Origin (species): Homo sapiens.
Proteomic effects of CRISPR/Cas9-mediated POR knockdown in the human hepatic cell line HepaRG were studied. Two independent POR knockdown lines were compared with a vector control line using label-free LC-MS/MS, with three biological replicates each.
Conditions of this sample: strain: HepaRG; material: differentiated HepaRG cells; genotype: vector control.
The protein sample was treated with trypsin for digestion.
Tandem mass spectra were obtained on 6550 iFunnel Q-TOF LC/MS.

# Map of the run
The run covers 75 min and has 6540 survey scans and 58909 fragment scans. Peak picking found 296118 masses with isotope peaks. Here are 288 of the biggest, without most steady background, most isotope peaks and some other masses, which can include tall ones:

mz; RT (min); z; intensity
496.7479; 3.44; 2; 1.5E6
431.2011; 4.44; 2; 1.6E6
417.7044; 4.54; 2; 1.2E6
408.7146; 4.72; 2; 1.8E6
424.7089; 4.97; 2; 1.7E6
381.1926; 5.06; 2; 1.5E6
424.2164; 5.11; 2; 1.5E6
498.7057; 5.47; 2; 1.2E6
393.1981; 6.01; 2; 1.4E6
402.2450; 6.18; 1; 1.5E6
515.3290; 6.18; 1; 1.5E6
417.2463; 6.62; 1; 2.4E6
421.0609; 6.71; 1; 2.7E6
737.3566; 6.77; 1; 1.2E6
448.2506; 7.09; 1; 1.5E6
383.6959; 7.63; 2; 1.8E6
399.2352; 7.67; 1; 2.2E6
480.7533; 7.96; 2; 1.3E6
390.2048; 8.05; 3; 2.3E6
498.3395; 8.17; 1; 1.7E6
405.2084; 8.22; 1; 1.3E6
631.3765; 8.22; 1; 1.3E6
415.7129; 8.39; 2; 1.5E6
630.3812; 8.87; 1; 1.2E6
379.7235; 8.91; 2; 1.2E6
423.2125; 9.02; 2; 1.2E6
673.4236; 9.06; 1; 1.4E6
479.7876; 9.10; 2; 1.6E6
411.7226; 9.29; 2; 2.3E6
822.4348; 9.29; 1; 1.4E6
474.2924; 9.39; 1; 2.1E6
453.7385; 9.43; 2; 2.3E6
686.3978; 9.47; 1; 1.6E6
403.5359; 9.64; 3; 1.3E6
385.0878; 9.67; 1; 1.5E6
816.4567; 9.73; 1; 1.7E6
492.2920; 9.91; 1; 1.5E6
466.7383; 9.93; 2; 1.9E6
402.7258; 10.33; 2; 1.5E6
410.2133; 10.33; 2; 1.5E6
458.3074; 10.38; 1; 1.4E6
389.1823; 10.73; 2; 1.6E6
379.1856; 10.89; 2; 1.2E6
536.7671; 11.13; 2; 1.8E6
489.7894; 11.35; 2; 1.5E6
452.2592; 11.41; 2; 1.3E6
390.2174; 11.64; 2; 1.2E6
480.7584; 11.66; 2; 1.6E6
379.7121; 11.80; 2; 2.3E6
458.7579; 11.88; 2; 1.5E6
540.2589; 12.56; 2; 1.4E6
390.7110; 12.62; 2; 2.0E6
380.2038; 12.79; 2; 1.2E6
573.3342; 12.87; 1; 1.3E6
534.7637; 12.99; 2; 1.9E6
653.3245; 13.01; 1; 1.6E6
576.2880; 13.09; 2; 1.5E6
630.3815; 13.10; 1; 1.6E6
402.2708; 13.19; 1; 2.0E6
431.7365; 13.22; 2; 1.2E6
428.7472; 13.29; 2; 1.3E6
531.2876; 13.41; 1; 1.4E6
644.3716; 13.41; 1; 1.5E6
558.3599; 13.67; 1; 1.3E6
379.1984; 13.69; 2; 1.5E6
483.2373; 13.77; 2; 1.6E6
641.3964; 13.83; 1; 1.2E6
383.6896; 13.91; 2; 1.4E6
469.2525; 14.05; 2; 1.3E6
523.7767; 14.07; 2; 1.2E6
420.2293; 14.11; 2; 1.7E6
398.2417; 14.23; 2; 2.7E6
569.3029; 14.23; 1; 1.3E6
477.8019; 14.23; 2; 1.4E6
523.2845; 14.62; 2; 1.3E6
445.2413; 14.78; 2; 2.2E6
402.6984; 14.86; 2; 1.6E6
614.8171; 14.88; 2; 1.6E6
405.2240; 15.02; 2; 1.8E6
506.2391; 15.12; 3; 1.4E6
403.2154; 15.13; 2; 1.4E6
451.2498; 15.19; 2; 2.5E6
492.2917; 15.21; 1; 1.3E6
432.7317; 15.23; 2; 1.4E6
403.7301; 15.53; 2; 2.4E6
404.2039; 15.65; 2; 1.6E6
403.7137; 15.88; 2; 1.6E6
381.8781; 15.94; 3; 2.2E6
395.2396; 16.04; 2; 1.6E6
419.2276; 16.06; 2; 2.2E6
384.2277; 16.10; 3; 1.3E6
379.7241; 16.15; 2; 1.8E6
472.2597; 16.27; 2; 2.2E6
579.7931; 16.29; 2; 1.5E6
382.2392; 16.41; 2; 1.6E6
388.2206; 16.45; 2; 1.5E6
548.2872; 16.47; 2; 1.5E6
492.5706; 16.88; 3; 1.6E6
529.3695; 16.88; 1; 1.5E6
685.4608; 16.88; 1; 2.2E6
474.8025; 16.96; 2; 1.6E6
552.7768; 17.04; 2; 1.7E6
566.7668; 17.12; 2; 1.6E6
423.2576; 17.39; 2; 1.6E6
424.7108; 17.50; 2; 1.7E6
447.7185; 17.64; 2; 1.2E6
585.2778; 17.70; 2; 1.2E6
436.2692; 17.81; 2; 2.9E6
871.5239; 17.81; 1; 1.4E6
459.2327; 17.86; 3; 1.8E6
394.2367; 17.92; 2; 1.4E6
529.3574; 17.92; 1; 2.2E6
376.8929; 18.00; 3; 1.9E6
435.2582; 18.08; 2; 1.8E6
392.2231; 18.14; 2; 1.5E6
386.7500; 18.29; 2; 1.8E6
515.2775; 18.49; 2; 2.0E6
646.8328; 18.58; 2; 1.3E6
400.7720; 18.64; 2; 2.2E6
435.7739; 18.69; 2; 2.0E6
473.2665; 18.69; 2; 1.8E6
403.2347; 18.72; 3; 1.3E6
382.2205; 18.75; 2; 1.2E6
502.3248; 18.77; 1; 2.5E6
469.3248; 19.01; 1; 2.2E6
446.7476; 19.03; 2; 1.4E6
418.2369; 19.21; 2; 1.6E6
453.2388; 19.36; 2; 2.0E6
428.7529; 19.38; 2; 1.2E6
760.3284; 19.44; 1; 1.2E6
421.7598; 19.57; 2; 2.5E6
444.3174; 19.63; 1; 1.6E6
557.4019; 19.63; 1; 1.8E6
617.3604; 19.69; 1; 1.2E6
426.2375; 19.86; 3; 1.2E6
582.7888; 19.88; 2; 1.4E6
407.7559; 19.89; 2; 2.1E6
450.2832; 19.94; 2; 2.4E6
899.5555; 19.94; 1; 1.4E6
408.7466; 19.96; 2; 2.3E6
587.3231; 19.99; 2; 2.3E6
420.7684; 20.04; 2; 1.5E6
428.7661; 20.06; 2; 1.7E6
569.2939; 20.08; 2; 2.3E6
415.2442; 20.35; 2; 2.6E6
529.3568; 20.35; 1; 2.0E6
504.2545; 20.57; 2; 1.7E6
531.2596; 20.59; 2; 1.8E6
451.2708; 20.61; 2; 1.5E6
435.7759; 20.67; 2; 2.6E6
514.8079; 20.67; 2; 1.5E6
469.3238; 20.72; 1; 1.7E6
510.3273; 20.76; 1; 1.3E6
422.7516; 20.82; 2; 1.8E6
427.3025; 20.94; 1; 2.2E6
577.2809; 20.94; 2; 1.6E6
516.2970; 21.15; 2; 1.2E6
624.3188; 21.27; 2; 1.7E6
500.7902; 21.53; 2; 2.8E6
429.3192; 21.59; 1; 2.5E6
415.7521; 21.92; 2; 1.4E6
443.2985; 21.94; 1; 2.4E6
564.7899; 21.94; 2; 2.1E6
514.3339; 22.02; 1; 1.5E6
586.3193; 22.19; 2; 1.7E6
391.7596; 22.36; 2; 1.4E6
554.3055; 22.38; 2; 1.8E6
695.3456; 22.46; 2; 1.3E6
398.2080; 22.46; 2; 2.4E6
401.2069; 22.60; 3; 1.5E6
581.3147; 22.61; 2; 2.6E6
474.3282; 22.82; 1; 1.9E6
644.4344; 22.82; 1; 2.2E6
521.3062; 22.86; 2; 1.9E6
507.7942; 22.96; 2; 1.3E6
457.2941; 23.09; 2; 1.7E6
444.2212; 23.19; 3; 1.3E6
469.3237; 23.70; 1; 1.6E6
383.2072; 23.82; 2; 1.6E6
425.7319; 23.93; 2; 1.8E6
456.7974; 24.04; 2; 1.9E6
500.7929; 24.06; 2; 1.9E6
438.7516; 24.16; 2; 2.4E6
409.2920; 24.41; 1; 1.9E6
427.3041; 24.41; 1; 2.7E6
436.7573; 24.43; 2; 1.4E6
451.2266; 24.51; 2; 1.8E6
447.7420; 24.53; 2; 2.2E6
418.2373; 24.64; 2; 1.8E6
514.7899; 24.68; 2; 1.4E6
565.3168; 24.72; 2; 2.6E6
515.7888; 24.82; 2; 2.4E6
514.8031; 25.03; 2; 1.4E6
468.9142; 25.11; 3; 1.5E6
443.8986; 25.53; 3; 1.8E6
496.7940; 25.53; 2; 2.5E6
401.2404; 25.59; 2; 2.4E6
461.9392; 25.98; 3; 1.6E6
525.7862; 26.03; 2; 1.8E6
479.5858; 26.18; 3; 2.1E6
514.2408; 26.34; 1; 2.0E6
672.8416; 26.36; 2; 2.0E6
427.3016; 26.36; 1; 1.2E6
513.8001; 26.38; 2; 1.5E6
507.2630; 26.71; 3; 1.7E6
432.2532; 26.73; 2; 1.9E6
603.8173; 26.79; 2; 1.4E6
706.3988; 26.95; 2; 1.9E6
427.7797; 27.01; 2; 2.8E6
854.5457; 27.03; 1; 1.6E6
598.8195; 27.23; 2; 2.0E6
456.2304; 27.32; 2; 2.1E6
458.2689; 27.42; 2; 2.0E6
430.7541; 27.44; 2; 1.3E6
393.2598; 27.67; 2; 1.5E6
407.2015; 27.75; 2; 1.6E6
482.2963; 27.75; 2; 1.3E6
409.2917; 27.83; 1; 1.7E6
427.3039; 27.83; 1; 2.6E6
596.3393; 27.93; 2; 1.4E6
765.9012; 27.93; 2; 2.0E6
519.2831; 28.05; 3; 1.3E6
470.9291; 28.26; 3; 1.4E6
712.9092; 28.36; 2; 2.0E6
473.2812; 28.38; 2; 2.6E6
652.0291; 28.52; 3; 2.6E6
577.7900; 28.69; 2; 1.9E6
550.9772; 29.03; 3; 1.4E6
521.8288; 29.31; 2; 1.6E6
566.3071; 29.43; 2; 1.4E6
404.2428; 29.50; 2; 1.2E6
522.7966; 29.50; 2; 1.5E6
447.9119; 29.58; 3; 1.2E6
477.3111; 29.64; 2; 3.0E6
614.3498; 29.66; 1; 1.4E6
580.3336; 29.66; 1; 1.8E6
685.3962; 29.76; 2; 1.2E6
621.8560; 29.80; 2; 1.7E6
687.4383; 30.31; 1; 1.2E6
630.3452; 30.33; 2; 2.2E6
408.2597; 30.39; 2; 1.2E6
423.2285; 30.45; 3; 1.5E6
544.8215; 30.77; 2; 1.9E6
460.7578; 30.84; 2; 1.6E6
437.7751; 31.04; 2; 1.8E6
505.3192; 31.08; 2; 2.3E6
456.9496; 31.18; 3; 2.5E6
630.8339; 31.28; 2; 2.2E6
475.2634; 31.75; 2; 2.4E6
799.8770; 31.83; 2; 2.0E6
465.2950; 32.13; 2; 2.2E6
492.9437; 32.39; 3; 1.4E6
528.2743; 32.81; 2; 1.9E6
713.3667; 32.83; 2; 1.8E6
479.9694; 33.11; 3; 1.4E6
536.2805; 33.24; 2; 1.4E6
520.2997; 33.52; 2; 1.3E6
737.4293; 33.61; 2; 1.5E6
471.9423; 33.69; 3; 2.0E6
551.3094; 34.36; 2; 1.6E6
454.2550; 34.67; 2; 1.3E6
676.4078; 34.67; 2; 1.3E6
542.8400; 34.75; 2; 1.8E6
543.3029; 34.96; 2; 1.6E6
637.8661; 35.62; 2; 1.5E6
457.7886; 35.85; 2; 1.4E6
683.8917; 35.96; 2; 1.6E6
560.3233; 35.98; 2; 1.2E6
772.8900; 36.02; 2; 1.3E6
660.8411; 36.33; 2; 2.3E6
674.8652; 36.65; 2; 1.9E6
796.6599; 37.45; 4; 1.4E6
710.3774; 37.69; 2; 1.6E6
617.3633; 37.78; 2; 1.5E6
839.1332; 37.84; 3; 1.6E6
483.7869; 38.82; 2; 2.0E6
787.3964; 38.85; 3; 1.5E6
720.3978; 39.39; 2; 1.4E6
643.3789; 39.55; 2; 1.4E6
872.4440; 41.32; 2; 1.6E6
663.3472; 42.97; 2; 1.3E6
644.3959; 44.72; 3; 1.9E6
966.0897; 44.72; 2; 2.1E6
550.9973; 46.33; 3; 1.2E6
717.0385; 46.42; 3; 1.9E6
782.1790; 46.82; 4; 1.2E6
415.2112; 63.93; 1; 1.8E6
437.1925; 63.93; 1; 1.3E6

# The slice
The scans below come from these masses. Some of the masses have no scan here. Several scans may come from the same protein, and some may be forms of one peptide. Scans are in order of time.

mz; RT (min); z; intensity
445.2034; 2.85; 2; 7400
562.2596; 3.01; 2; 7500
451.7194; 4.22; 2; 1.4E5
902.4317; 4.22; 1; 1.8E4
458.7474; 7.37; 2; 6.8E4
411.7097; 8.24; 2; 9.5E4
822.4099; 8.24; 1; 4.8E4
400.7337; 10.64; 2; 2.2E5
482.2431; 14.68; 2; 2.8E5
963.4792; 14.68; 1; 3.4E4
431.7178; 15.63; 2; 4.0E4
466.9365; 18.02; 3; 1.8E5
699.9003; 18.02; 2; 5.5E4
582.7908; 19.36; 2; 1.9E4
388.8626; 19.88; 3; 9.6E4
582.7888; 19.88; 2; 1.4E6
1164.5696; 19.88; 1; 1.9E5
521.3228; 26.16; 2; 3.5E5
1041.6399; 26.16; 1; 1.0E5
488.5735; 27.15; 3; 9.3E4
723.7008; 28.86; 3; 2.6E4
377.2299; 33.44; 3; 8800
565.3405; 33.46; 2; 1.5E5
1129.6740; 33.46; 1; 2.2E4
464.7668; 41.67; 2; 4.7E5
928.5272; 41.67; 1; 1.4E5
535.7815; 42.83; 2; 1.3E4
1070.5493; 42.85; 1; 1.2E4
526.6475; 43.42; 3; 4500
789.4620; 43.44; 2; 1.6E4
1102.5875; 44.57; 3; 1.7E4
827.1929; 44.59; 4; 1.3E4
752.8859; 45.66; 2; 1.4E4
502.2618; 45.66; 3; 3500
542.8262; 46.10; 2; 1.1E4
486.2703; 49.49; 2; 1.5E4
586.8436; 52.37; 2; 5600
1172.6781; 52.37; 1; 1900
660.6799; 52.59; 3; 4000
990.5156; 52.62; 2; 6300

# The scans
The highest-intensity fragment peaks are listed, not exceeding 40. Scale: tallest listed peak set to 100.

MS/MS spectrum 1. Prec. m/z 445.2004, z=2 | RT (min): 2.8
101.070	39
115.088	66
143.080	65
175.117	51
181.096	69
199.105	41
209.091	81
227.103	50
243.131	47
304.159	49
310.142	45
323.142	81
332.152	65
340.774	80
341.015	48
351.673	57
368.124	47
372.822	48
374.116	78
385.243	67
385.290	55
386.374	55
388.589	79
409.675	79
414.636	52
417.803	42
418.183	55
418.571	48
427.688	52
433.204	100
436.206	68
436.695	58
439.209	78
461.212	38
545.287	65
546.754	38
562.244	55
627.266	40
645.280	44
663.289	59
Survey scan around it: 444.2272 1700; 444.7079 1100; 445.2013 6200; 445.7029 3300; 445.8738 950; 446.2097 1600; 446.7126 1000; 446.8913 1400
Annotated peaks:
- 175.117: y1 +R
- 304.159: y2 +E
- 433.204: y3 +E
- 562.244: y4 +E
- 663.289: y5 +T
- 332.152: y5(2+)
- 227.103: b2 +EP
- 645.280: y5-H2O
- 323.142: y5-H2O(2+)
- 209.091: b2-H2O
- 310.142: b3-H2O
- 199.105: a2
Rank 1: EPTEEER (confidence 0.99)

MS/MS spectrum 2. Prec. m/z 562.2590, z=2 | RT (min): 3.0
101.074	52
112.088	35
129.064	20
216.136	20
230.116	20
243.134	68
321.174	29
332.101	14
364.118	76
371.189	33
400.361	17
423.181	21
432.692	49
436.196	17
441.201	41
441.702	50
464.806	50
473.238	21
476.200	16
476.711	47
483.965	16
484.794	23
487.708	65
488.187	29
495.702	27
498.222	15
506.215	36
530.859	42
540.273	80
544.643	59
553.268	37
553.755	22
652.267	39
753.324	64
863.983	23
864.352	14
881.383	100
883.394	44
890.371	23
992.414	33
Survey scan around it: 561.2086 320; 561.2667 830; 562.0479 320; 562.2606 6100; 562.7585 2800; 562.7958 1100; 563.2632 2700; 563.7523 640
Annotated peaks:
- 321.174: y3 +SSK
- 436.196: y4 +D
- 652.267: y6 +SE
- 753.324: y7 +T
- 881.383: y8 +Q
- 441.201: y8(2+)
- 243.134: b2 +LE
- 371.189: b3 +Q
- 890.371: b8
- 216.136: y2-H2O
- 864.352: y8-NH3
- 992.414: y9-H2O
- 553.755: prec-NH3(2+)
Rank 1: LEQTSEDSSK (confidence 0.99)

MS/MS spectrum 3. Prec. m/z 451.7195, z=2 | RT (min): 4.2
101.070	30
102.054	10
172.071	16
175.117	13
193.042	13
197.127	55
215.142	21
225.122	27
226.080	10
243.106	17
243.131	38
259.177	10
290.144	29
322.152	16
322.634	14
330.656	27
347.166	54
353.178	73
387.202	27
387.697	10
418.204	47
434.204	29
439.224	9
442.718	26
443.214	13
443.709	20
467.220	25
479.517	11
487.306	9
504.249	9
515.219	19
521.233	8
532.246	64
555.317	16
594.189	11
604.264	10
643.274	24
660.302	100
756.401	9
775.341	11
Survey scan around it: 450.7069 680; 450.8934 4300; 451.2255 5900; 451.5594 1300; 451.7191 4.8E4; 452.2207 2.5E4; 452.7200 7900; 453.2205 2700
Annotated peaks:
- 175.117: y1 +R
- 290.144: y2 +D
- 347.166: y3 +G
- 418.204: y4 +A
- 532.246: y5 +N
- 660.302: y6 +Q
- 330.656: y6(2+)
- 387.202: y7(2+) +L
- 243.131: b2 +EL
- 515.219: y5-NH3
- 643.274: y6-NH3
- 225.122: b2-H2O
- 353.178: b3-H2O
- 467.220: b4-H2O
- 102.054: a1
- 215.142: a2
- 442.718: prec-H2O(2+)
- 243.106: int. QN
- 101.070: immonium Q
Rank 1: ELQNAGDR (confidence 0.99)

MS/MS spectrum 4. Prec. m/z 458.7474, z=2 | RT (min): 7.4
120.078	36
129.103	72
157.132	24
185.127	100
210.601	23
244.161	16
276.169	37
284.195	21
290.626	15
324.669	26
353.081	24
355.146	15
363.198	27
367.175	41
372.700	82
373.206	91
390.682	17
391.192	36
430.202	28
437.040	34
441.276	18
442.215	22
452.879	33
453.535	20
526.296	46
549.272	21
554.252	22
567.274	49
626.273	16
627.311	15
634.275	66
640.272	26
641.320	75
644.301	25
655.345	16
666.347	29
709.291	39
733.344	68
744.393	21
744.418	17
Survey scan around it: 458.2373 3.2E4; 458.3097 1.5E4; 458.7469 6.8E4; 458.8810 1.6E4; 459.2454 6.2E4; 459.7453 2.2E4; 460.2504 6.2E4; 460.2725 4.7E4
Annotated peaks:
- 244.161: y2 +PK
- 526.296: y5 +PNA
- 641.320: y6 +D
- 276.169: b2 +FK
- 391.192: b3 +D
- 129.103: y1-H2O
- 363.198: a3
- 120.078: immonium F
Rank 1: FKDPNAPK (confidence 0.90)

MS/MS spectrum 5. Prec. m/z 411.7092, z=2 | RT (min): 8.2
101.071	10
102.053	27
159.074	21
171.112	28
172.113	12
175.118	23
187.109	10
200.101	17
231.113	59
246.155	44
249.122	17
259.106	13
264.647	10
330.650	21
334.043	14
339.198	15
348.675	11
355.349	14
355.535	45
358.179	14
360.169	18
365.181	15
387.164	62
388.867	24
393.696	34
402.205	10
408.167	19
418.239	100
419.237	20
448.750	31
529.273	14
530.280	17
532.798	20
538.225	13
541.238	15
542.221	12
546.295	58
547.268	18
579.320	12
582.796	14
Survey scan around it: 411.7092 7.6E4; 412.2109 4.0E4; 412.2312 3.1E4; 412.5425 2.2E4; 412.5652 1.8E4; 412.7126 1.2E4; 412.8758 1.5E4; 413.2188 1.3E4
Annotated peaks:
- 175.118: y1 +R
- 246.155: y2 +A
- 418.239: y4 +AT
- 546.295: y5 +Q
- 529.273: y5-NH3
- 264.647: y5-H2O(2+)
- 259.106: b2-H2O
- 387.164: b3-H2O
- 102.053: a1
- 249.122: a2
- 101.071: immonium Q
Rank 1: EFQATAR (confidence 0.98)

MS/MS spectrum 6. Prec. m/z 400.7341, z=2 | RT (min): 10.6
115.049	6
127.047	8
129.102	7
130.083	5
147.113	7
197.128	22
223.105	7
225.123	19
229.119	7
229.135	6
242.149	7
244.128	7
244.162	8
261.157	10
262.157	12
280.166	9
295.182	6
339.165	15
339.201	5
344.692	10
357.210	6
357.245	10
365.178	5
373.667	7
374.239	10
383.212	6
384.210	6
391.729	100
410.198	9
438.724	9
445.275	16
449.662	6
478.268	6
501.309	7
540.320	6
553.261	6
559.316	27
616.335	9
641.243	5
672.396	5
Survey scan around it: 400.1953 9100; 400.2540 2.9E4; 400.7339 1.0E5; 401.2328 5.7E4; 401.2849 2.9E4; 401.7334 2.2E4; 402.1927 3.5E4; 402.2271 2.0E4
Annotated peaks:
- 147.113: y1 +K
- 261.157: y2 +N
- 374.239: y3 +L
- 445.275: y4 +A
- 559.316: y5 +N
- 280.166: y5(2+)
- 672.396: y6 +L
- 242.149: b2 +QL
- 540.320: b5 +NAL
- 129.102: y1-H2O
- 244.128: y2-NH3
- 357.210: y3-NH3
- 225.123: b2-NH3
- 339.165: b3-NH3
- 410.198: b4-NH3
- 391.729: prec-H2O(2+)
Rank 1: QLNALNK (confidence 0.99)

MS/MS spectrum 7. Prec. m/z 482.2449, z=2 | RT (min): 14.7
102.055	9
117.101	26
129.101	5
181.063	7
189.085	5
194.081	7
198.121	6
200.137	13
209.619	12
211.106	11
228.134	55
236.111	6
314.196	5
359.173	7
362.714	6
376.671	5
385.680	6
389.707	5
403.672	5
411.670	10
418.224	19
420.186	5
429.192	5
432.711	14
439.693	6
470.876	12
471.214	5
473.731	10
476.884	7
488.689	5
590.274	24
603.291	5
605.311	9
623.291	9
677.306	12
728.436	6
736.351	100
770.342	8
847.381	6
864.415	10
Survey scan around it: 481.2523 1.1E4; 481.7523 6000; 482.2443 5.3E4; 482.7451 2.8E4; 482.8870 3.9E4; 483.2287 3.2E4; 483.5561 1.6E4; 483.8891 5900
Annotated peaks:
- 605.311: y5
- 736.351: y6 +M
- 864.415: y7 +Q
- 432.711: y7(2+)
- 228.134: b2 +VQ
- 359.173: b3 +M
- 129.101: y1-H2O
- 847.381: y7-NH3
- 211.106: b2-NH3
- 200.137: a2
- 473.731: prec-NH3(2+)
- 102.055: immonium E
Rank 1: VQMEELSK (confidence 0.90)

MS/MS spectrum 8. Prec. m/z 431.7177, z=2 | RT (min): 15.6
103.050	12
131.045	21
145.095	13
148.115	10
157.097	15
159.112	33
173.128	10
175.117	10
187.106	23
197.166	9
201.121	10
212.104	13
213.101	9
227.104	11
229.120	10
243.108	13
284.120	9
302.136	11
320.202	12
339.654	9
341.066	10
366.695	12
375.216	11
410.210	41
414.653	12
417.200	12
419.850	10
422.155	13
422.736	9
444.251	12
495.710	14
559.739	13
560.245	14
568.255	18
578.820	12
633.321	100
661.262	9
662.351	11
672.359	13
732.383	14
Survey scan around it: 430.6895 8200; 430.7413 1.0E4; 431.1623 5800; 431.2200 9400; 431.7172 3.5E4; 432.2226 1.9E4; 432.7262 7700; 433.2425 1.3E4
Annotated peaks:
- 175.117: y1 +R
- 633.321: y5
- 732.383: y6 +V
- 366.695: y6(2+)
- 131.045: b1 +(+43.01)-S
- 212.104: b2-H2O
- 103.050: a1
Rank 1: (+43.01)-SVDETLR (confidence 0.80)

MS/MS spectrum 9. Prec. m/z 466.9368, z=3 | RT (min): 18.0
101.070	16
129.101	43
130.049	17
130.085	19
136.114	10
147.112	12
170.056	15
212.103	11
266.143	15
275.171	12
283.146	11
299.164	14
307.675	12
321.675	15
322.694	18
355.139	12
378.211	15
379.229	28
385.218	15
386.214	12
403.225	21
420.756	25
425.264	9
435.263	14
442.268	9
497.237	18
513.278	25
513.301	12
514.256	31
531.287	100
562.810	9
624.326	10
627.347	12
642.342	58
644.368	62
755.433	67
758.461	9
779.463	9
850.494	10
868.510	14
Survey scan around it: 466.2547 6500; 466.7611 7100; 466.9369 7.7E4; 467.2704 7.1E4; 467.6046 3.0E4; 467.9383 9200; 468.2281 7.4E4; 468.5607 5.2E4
Annotated peaks:
- 147.112: y1 +K
- 275.171: y2 +Q
- 403.225: y3 +Q
- 531.287: y4 +Q
- 266.143: y4(2+)
- 644.368: y5 +L
- 379.229: y6(2+) +L
- 442.268: b4
- 513.301: b5 +A
- 642.342: b6 +E
- 321.675: b6(2+)
- 755.433: b7 +L
- 868.510: b8 +L
- 562.810: b10(2+) +QQ
- 129.101: y1-H2O
- 130.085: y1-NH3
- 385.218: y3-H2O
- 513.278: y4-H2O
- 514.256: y4-NH3
- 627.347: y5-NH3
- 624.326: b6-H2O
- 850.494: b8-H2O
- 101.070: immonium Q
Rank 1: LKAEAELLQQQK (confidence 0.99)

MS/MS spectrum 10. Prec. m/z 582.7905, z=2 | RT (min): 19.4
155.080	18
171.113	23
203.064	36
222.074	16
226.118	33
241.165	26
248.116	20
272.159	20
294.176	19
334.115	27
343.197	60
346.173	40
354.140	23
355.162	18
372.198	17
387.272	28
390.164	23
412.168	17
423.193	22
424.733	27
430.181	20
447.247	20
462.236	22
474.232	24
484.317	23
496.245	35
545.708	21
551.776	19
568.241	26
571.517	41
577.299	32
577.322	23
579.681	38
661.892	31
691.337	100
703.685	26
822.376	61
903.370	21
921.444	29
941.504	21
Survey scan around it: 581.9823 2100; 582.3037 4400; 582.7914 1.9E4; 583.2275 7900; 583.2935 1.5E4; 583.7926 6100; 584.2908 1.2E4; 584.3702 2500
Annotated peaks:
- 294.176: y2 +FK
- 691.337: y6
- 346.173: y6(2+)
- 822.376: y7 +M
- 921.444: y8 +V
- 343.197: b4
- 474.232: b5 +M
- 462.236: y4-NH3
- 155.080: b2-H2O
- 226.118: b3-H2O
- 272.159: int. TAV
Rank 1: ATAVMPDGQFK (confidence 0.90)

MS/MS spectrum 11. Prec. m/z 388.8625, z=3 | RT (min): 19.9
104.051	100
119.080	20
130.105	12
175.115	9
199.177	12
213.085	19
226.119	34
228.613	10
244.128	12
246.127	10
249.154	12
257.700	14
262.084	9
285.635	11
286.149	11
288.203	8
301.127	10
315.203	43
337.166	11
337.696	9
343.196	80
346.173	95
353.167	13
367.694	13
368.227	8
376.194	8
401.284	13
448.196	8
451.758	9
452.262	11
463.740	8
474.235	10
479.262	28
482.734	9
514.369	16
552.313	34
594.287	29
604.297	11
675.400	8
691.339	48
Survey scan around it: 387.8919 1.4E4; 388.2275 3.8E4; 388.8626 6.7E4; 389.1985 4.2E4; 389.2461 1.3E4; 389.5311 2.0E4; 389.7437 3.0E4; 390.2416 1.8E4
The same neutral mass as scan 10, in a different charge state and at about the same time. Shared peaks include that scan's b4, b5, y6 and y6(2+).
Annotated peaks:
- 479.262: y4
- 594.287: y5 +D
- 691.339: y6 +P
- 346.173: y6(2+)
- 244.128: b3 +ATA
- 343.196: b4 +V
- 474.235: b5 +M
- 337.166: y6-H2O(2+)
- 226.119: b3-H2O
- 315.203: a4
- 213.085: int. PD
- 104.051: immonium M
Rank 1: ATAVMPDGQFK (confidence 0.99)

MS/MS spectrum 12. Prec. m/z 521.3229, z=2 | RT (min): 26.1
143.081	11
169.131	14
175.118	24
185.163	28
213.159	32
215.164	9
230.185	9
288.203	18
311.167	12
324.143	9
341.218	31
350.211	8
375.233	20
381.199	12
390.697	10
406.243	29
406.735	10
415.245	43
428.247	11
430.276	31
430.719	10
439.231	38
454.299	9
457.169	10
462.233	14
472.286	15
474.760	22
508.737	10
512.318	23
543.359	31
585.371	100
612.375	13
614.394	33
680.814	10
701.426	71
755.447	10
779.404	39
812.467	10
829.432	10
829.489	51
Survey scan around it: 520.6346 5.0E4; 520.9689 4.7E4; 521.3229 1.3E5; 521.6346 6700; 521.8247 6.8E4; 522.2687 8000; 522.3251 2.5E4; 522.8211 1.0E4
Annotated peaks:
- 175.118: y1 +R
- 288.203: y2 +I
- 430.276: y4 +AA
- 543.359: y5 +L
- 614.394: y6 +A
- 701.426: y7 +S
- 829.489: y8 +Q
- 415.245: y8(2+)
- 213.159: b2 +VL
- 341.218: b3 +Q
- 428.247: b4 +S
- 612.375: b6 +AL
- 812.467: y8-NH3
- 406.243: y8-H2O(2+)
- 406.735: y8-NH3(2+)
- 185.163: a2
- 512.318: prec-H2O(2+)
- 143.081: int. AA
Rank 1: VLQSALAAIR (confidence 0.99)

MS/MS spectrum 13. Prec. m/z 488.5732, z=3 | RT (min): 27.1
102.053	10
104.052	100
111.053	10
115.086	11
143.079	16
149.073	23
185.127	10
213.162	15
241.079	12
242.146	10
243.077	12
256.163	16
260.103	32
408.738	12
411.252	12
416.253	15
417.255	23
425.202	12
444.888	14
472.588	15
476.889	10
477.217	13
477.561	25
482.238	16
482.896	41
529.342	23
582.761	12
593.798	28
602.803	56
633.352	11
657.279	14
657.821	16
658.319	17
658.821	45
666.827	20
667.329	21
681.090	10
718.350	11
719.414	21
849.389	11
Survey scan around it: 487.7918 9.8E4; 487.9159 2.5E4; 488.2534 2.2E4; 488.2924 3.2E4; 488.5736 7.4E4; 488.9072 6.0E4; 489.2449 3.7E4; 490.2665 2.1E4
Annotated peaks:
- 718.350: y6
- 849.389: y7 +M
- 425.202: y7(2+)
- 602.803: y10(2+) +ELL
- 666.827: y11(2+) +Q
- 444.888: y11(3+)
- 260.103: b2 +MQ
- 593.798: y10-H2O(2+)
- 657.821: y11-H2O(2+)
- 658.319: y11-NH3(2+)
- 243.077: b2-NH3
- 482.896: prec-NH3(3+)
- 104.052: immonium M
- 667.329: y11(2+)+i
Rank 1: MQELLMAHDFTK (confidence 0.90)

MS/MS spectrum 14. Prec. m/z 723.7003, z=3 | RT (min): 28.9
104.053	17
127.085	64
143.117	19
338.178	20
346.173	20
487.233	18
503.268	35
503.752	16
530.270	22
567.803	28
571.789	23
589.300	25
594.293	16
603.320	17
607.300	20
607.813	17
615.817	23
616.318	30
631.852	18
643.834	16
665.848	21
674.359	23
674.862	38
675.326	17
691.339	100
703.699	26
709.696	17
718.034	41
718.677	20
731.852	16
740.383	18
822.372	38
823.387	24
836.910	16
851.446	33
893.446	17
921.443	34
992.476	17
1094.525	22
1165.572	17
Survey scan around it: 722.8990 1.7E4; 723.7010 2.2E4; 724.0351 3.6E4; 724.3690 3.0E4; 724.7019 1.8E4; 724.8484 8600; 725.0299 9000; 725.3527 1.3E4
Annotated peaks:
- 594.293: y5
- 691.339: y6 +P
- 346.173: y6(2+)
- 822.372: y7 +M
- 921.443: y8 +V
- 992.476: y9 +A
- 616.318: b6
- 503.268: b9(2+) +NFK
- 589.300: b11(2+) +AT
- 674.359: b13(2+) +AV
- 530.270: b10-NH3(2+)
- 615.817: b12-H2O(2+)
- 665.848: b13-NH3(2+)
- 836.910: b16-H2O(2+)
- 718.034: prec-NH3(3+)
- 104.053: immonium M
- 674.862: b13(2+)+i
Rank 1: (+43.01)-IGHPAPNFKATAVMPDGQFK (confidence 0.20); IGHPAPNFK(+43.01)ATAVMPDGQFK (confidence 0.15)

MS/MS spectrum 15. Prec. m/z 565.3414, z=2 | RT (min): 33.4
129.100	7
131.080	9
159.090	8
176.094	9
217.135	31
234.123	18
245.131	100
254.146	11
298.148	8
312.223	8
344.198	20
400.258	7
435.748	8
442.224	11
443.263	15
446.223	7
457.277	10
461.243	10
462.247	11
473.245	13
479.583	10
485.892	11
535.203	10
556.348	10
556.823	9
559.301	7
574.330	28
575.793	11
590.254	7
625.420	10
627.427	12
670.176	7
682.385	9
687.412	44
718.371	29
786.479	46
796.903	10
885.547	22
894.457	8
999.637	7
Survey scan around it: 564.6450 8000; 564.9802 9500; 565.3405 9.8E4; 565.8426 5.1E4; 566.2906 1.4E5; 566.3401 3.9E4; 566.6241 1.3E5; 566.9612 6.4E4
Annotated peaks:
- 461.243: y4
- 574.330: y5 +L
- 687.412: y6 +L
- 786.479: y7 +V
- 885.547: y8 +V
- 245.131: b2 +ML
- 344.198: b3 +V
- 443.263: b4 +V
- 556.348: b5 +L
- 217.135: a2
- 556.823: prec-NH3(2+)
Rank 1: MLVVLLQGTR (confidence 0.99)

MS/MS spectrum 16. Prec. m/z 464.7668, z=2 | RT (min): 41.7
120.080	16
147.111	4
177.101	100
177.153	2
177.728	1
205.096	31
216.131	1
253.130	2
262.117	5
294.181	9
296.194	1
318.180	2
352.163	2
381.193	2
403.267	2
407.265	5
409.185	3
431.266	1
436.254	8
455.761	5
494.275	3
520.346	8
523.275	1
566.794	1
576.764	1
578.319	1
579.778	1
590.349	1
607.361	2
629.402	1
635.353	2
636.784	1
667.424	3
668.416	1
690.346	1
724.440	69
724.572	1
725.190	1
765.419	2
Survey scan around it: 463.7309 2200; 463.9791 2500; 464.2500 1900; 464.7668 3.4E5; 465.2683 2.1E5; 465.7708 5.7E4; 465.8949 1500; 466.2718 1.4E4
Annotated peaks:
- 147.111: y1 +K
- 294.181: y2 +F
- 407.265: y3 +L
- 520.346: y4 +I
- 667.424: y5 +F
- 724.440: y6 +G
- 436.254: y7(2+) +F
- 205.096: b2 +GF
- 262.117: b3 +G
- 409.185: b4 +F
- 635.353: b6 +IL
- 177.101: a2
- 381.193: a4
- 607.361: a6
- 455.761: prec-H2O(2+)
- 318.180: int. GFI
- 352.163: int. FGF
- 431.266: int. GFIL
- 120.080: immonium F
Rank 1: GFGFILFK (confidence 0.99)

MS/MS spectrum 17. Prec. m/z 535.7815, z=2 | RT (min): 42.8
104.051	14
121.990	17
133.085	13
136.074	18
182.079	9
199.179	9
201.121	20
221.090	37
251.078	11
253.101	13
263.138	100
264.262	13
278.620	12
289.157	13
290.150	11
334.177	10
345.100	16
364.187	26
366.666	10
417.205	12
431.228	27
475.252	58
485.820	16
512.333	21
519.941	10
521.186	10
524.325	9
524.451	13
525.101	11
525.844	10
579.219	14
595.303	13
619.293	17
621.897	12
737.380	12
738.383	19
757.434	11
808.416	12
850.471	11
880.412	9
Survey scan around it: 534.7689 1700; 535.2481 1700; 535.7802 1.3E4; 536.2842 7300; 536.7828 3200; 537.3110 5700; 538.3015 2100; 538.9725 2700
Annotated peaks:
- 263.138: y2 +PF
- 364.187: y3 +T
- 737.380: y6 +PIY
- 850.471: y7 +I
- 221.090: b2 +GY
- 334.177: b3 +I
- 431.228: b4 +P
- 808.416: b7 +IYT
- 475.252: int. PIYT
- 136.074: immonium Y
Rank 1: GYIPIYTPF (confidence 0.98)

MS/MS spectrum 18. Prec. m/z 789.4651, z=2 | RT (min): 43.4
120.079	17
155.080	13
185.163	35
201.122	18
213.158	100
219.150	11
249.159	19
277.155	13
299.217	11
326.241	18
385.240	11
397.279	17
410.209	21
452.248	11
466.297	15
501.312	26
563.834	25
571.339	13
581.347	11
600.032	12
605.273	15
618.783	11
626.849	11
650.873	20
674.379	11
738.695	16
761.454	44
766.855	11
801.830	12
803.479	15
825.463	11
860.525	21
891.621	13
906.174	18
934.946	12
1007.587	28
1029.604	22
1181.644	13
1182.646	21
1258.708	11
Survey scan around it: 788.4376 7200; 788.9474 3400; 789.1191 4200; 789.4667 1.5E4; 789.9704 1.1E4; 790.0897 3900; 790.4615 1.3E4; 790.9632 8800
Annotated peaks:
- 761.454: y7
- 860.525: y8 +V
- 1007.587: y9 +F
- 1181.644: y11 +SS
- 626.849: y12(2+) +A
- 213.158: b2 +VL
- 326.241: b3 +L
- 397.279: b4 +A
- 571.339: b6 +SS
- 674.379: y13-H2O(2+)
- 466.297: b5-H2O
- 185.163: a2
- 249.159: int. IY-CO
- 277.155: int. IY
- 385.240: int. LLAS
- 120.079: immonium F
Rank 1: VLLASSFVPIYAGLK (confidence 0.90)

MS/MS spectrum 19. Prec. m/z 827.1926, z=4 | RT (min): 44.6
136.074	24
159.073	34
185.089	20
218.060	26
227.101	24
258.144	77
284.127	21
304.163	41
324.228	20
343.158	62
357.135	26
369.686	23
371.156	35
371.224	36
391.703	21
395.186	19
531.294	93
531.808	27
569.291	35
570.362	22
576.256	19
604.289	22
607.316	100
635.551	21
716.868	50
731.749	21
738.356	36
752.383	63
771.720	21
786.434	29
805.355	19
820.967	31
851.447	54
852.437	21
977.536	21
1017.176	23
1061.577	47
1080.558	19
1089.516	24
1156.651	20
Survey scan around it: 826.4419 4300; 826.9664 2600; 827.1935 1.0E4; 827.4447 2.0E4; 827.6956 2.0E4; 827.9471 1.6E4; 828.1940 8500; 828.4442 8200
Annotated peaks:
- 607.316: y5
- 304.163: y5(2+)
- 738.356: y6 +M
- 369.686: y6(2+)
- 851.447: y7 +L
- 1061.577: y9 +PI
- 531.294: y9(2+)
- 258.144: b3 +SAV
- 371.224: b4 +L
- 1156.651: b11
- 820.967: b16(2+)
- 569.291: b6-H2O
- 977.536: b19-H2O(2+)
- 185.089: int. PS
- 227.101: int. EP
- 324.228: int. PIL
- 371.156: int. PEGS
- 570.362: int. PVLFL
- 136.074: immonium Y
Rank 1: SAVLSEPVLFLKPSTAYAPEGSPILMPAYTR (confidence 0.90)

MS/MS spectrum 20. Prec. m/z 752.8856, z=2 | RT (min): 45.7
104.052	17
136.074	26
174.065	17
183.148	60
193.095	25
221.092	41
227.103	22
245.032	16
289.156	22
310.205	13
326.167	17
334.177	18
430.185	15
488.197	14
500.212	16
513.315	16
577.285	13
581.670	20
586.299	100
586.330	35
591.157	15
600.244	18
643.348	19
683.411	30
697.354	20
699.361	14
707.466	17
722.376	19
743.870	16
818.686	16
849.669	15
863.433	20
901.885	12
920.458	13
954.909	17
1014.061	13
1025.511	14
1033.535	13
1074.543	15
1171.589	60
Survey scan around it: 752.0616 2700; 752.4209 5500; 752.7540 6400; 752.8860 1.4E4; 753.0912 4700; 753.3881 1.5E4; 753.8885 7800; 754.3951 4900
Relative to scan 17, this peptide measures about 434.21 Da heavier. Recurring here: scan 17's b2 and b3. Shifted by that mass: scan 17's y2 to 697.354 (y5 here), y6 to 1171.589 (y9 here).
Annotated peaks:
- 697.354: y5
- 1074.543: y8 +IYT
- 1171.589: y9 +P
- 586.299: y9(2+)
- 221.092: b2 +GY
- 334.177: b3 +I
- 193.095: a2
- 743.870: prec-H2O(2+)
- 104.052: immonium M
- 136.074: immonium Y
Rank 1: GYIPIYTPFFMR (confidence 0.90)

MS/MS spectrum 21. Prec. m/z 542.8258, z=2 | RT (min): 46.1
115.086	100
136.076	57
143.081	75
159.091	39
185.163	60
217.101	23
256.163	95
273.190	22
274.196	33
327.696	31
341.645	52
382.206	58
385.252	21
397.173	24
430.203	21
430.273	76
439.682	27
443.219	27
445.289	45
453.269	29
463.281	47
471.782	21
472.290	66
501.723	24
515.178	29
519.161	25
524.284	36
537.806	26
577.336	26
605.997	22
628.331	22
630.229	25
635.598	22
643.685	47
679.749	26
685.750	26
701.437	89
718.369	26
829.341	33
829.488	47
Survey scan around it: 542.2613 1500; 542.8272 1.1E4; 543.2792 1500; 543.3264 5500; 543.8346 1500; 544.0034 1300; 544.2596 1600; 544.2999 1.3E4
Annotated peaks:
- 430.273: y4
- 701.437: y7 +SAL
- 829.488: y8 +Q
- 471.782: y9(2+) +L
- 143.081: b1 +(+43.01)-V
- 256.163: b2 +L
- 463.281: y9-NH3(2+)
- 524.284: b5-H2O
- 115.086: a1
Rank 1: (+43.01)-VLQSALAAIR (confidence 0.40)

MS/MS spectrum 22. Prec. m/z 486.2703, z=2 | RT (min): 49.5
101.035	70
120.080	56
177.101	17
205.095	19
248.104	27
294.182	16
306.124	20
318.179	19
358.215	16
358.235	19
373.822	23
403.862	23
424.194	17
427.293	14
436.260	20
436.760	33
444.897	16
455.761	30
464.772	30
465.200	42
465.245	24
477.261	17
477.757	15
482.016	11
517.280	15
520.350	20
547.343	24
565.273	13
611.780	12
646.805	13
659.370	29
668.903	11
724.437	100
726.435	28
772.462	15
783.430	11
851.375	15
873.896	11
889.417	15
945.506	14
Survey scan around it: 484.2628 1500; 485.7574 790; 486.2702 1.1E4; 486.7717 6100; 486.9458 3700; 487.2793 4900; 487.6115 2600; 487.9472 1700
Against scan 16, this peptide measures about 43.01 Da heavier. The peaks in common include that scan's y2, y4, y6 and y7(2+). Shifted by that mass: that scan's b2 to 248.104.
Annotated peaks:
- 294.182: y2 +FK
- 520.350: y4 +IL
- 724.437: y6 +GF
- 436.260: y7(2+) +F
- 101.035: b1 +(+43.01)-G
- 248.104: b2 +F
- 565.273: b5 +GFI
- 477.261: prec-H2O(2+)
- 477.757: prec-NH3(2+)
- 120.080: immonium F
Rank 1: (+43.01)-GFGFILFK (confidence 0.80)

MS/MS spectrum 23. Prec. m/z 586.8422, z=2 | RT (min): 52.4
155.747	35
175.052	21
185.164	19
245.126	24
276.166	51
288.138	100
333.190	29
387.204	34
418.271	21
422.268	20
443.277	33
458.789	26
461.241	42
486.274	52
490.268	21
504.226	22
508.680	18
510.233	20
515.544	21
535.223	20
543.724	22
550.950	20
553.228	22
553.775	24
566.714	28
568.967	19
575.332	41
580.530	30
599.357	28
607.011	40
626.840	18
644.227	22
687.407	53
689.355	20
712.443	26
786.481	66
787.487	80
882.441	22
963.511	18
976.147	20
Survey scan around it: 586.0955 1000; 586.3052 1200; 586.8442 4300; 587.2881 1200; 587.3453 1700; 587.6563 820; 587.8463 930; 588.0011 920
Against scan 15, the neutral mass is about 43.00 Da heavier. Recurring here: scan 15's y4, y6 and y7. Moved by the same mass: scan 15's b2 to 288.138, b3 to 387.204, b4 to 486.274, b5 to 599.357.
Annotated peaks:
- 276.166: y2 +TR
- 333.190: y3 +G
- 461.241: y4 +Q
- 687.407: y6 +LL
- 786.481: y7 +V
- 443.277: y8(2+) +V
- 175.052: b1 +(+43.01)-M
- 288.138: b2 +L
- 387.204: b3 +V
- 486.274: b4 +V
- 599.357: b5 +L
- 712.443: b6 +L
Rank 1: (+43.01)-MLVVLLQGTR (confidence 0.90)

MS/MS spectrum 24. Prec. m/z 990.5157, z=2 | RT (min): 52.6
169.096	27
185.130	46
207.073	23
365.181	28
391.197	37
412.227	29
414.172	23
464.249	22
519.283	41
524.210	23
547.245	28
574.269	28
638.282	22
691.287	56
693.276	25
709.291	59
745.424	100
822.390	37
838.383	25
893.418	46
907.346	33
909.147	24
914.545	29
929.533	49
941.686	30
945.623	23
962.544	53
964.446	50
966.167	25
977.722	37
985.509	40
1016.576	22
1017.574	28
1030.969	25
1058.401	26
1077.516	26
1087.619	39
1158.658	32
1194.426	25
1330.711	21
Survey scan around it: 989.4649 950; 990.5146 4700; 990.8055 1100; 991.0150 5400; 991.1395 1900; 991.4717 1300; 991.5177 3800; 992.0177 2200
Annotated peaks:
- 365.181: y3 +MSK
- 464.249: y4 +V
- 745.424: y7 +PAL
- 929.533: y9 +AL
- 1016.576: y10 +S
- 1087.619: y11 +A
- 1158.658: y12 +A
- 207.073: b1 +(+43.01)-Y
- 391.197: b3 +AI
- 709.291: b6 +C(+57.02)SA
- 822.390: b7 +L
- 893.418: b8 +A
- 964.446: b9 +A
- 691.287: b6-H2O
- 169.096: int. PA
- 1017.574: y10+i
Rank 1: (+43.01)-YAIC(+57.02)SALAASALPALVMSK (confidence 0.90)

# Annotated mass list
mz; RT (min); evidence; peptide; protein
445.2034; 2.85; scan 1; EPTEEER; EIF4H
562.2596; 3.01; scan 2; LEQTSEDSSK; NT5E
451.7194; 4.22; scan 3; ELQNAGDR; PLEC
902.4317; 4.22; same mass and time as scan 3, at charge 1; ELQNAGDR; PLEC
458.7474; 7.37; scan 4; FKDPNAPK; HMGB1 (or a close relative)
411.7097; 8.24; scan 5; EFQATAR; ACADM
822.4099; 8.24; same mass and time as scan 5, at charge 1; EFQATAR; ACADM
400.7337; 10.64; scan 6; QLNALNK; AKR1A1 (or a close relative)
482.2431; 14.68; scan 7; VQMEELSK; PLEC
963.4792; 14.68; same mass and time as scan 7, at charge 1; VQMEELSK; PLEC
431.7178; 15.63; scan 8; (+43.01)-SVDETLR (uncertain); PRDX1 (or a close relative), if the peptide is right
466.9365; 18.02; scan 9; LKAEAELLQQQK; PLEC
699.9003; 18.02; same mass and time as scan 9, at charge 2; LKAEAELLQQQK; PLEC
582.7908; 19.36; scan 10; ATAVMPDGQFK; PRDX1
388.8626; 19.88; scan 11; ATAVMPDGQFK; PRDX1
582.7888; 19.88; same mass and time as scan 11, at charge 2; ATAVMPDGQFK; PRDX1
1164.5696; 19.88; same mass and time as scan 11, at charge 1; ATAVMPDGQFK; PRDX1
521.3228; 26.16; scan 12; VLQSALAAIR; ILF2
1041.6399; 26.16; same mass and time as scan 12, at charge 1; VLQSALAAIR; ILF2
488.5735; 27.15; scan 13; MQELLMAHDFTK; EHD2
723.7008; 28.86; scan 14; (+43.01)-IGHPAPNFKATAVMPDGQFK (only a guess); PRDX1, if the peptide is right
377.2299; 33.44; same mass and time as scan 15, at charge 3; MLVVLLQGTR; ANXA6
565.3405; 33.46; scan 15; MLVVLLQGTR; ANXA6
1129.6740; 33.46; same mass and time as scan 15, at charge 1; MLVVLLQGTR; ANXA6
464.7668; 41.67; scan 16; GFGFILFK; HNRNPAB
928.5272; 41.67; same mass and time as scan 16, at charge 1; GFGFILFK; HNRNPAB
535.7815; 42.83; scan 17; GYIPIYTPF; SARS1
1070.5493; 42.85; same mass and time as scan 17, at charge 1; GYIPIYTPF; SARS1
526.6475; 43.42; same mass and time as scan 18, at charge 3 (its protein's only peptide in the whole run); VLLASSFVPIYAGLK; PNPLA4 (rests on one peptide)
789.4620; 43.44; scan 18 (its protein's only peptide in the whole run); VLLASSFVPIYAGLK; PNPLA4 (rests on one peptide)
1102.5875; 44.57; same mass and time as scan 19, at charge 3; SAVLSEPVLFLKPSTAYAPEGSPILMPAYTR; FAHD1
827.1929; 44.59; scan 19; SAVLSEPVLFLKPSTAYAPEGSPILMPAYTR; FAHD1
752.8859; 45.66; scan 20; GYIPIYTPFFMR; SARS1
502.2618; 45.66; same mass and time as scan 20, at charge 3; GYIPIYTPFFMR; SARS1
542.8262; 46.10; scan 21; (+43.01)-VLQSALAAIR (only a guess); ILF2, if the peptide is right
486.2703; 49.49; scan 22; (+43.01)-GFGFILFK (uncertain); HNRNPAB, if the peptide is right
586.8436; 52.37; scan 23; (+43.01)-MLVVLLQGTR; ANXA6
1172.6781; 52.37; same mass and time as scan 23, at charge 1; (+43.01)-MLVVLLQGTR; ANXA6
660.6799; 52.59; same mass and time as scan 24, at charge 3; (+43.01)-YAIC(+57.02)SALAASALPALVMSK; RPL4
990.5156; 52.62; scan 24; (+43.01)-YAIC(+57.02)SALAASALPALVMSK; RPL4

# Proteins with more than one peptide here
- Scans 3, 7 and 9: 3 peptides of Plectin (PLEC, Q15149). These scans cover residues 811-818, 2372-2379 and 2462-2473 of its 4684 residues.
- Scans 17 and 20: 2 peptides of Serine--tRNA ligase, cytoplasmic (SARS1, P49591). These scans cover residues 219-230 of its 514 residues.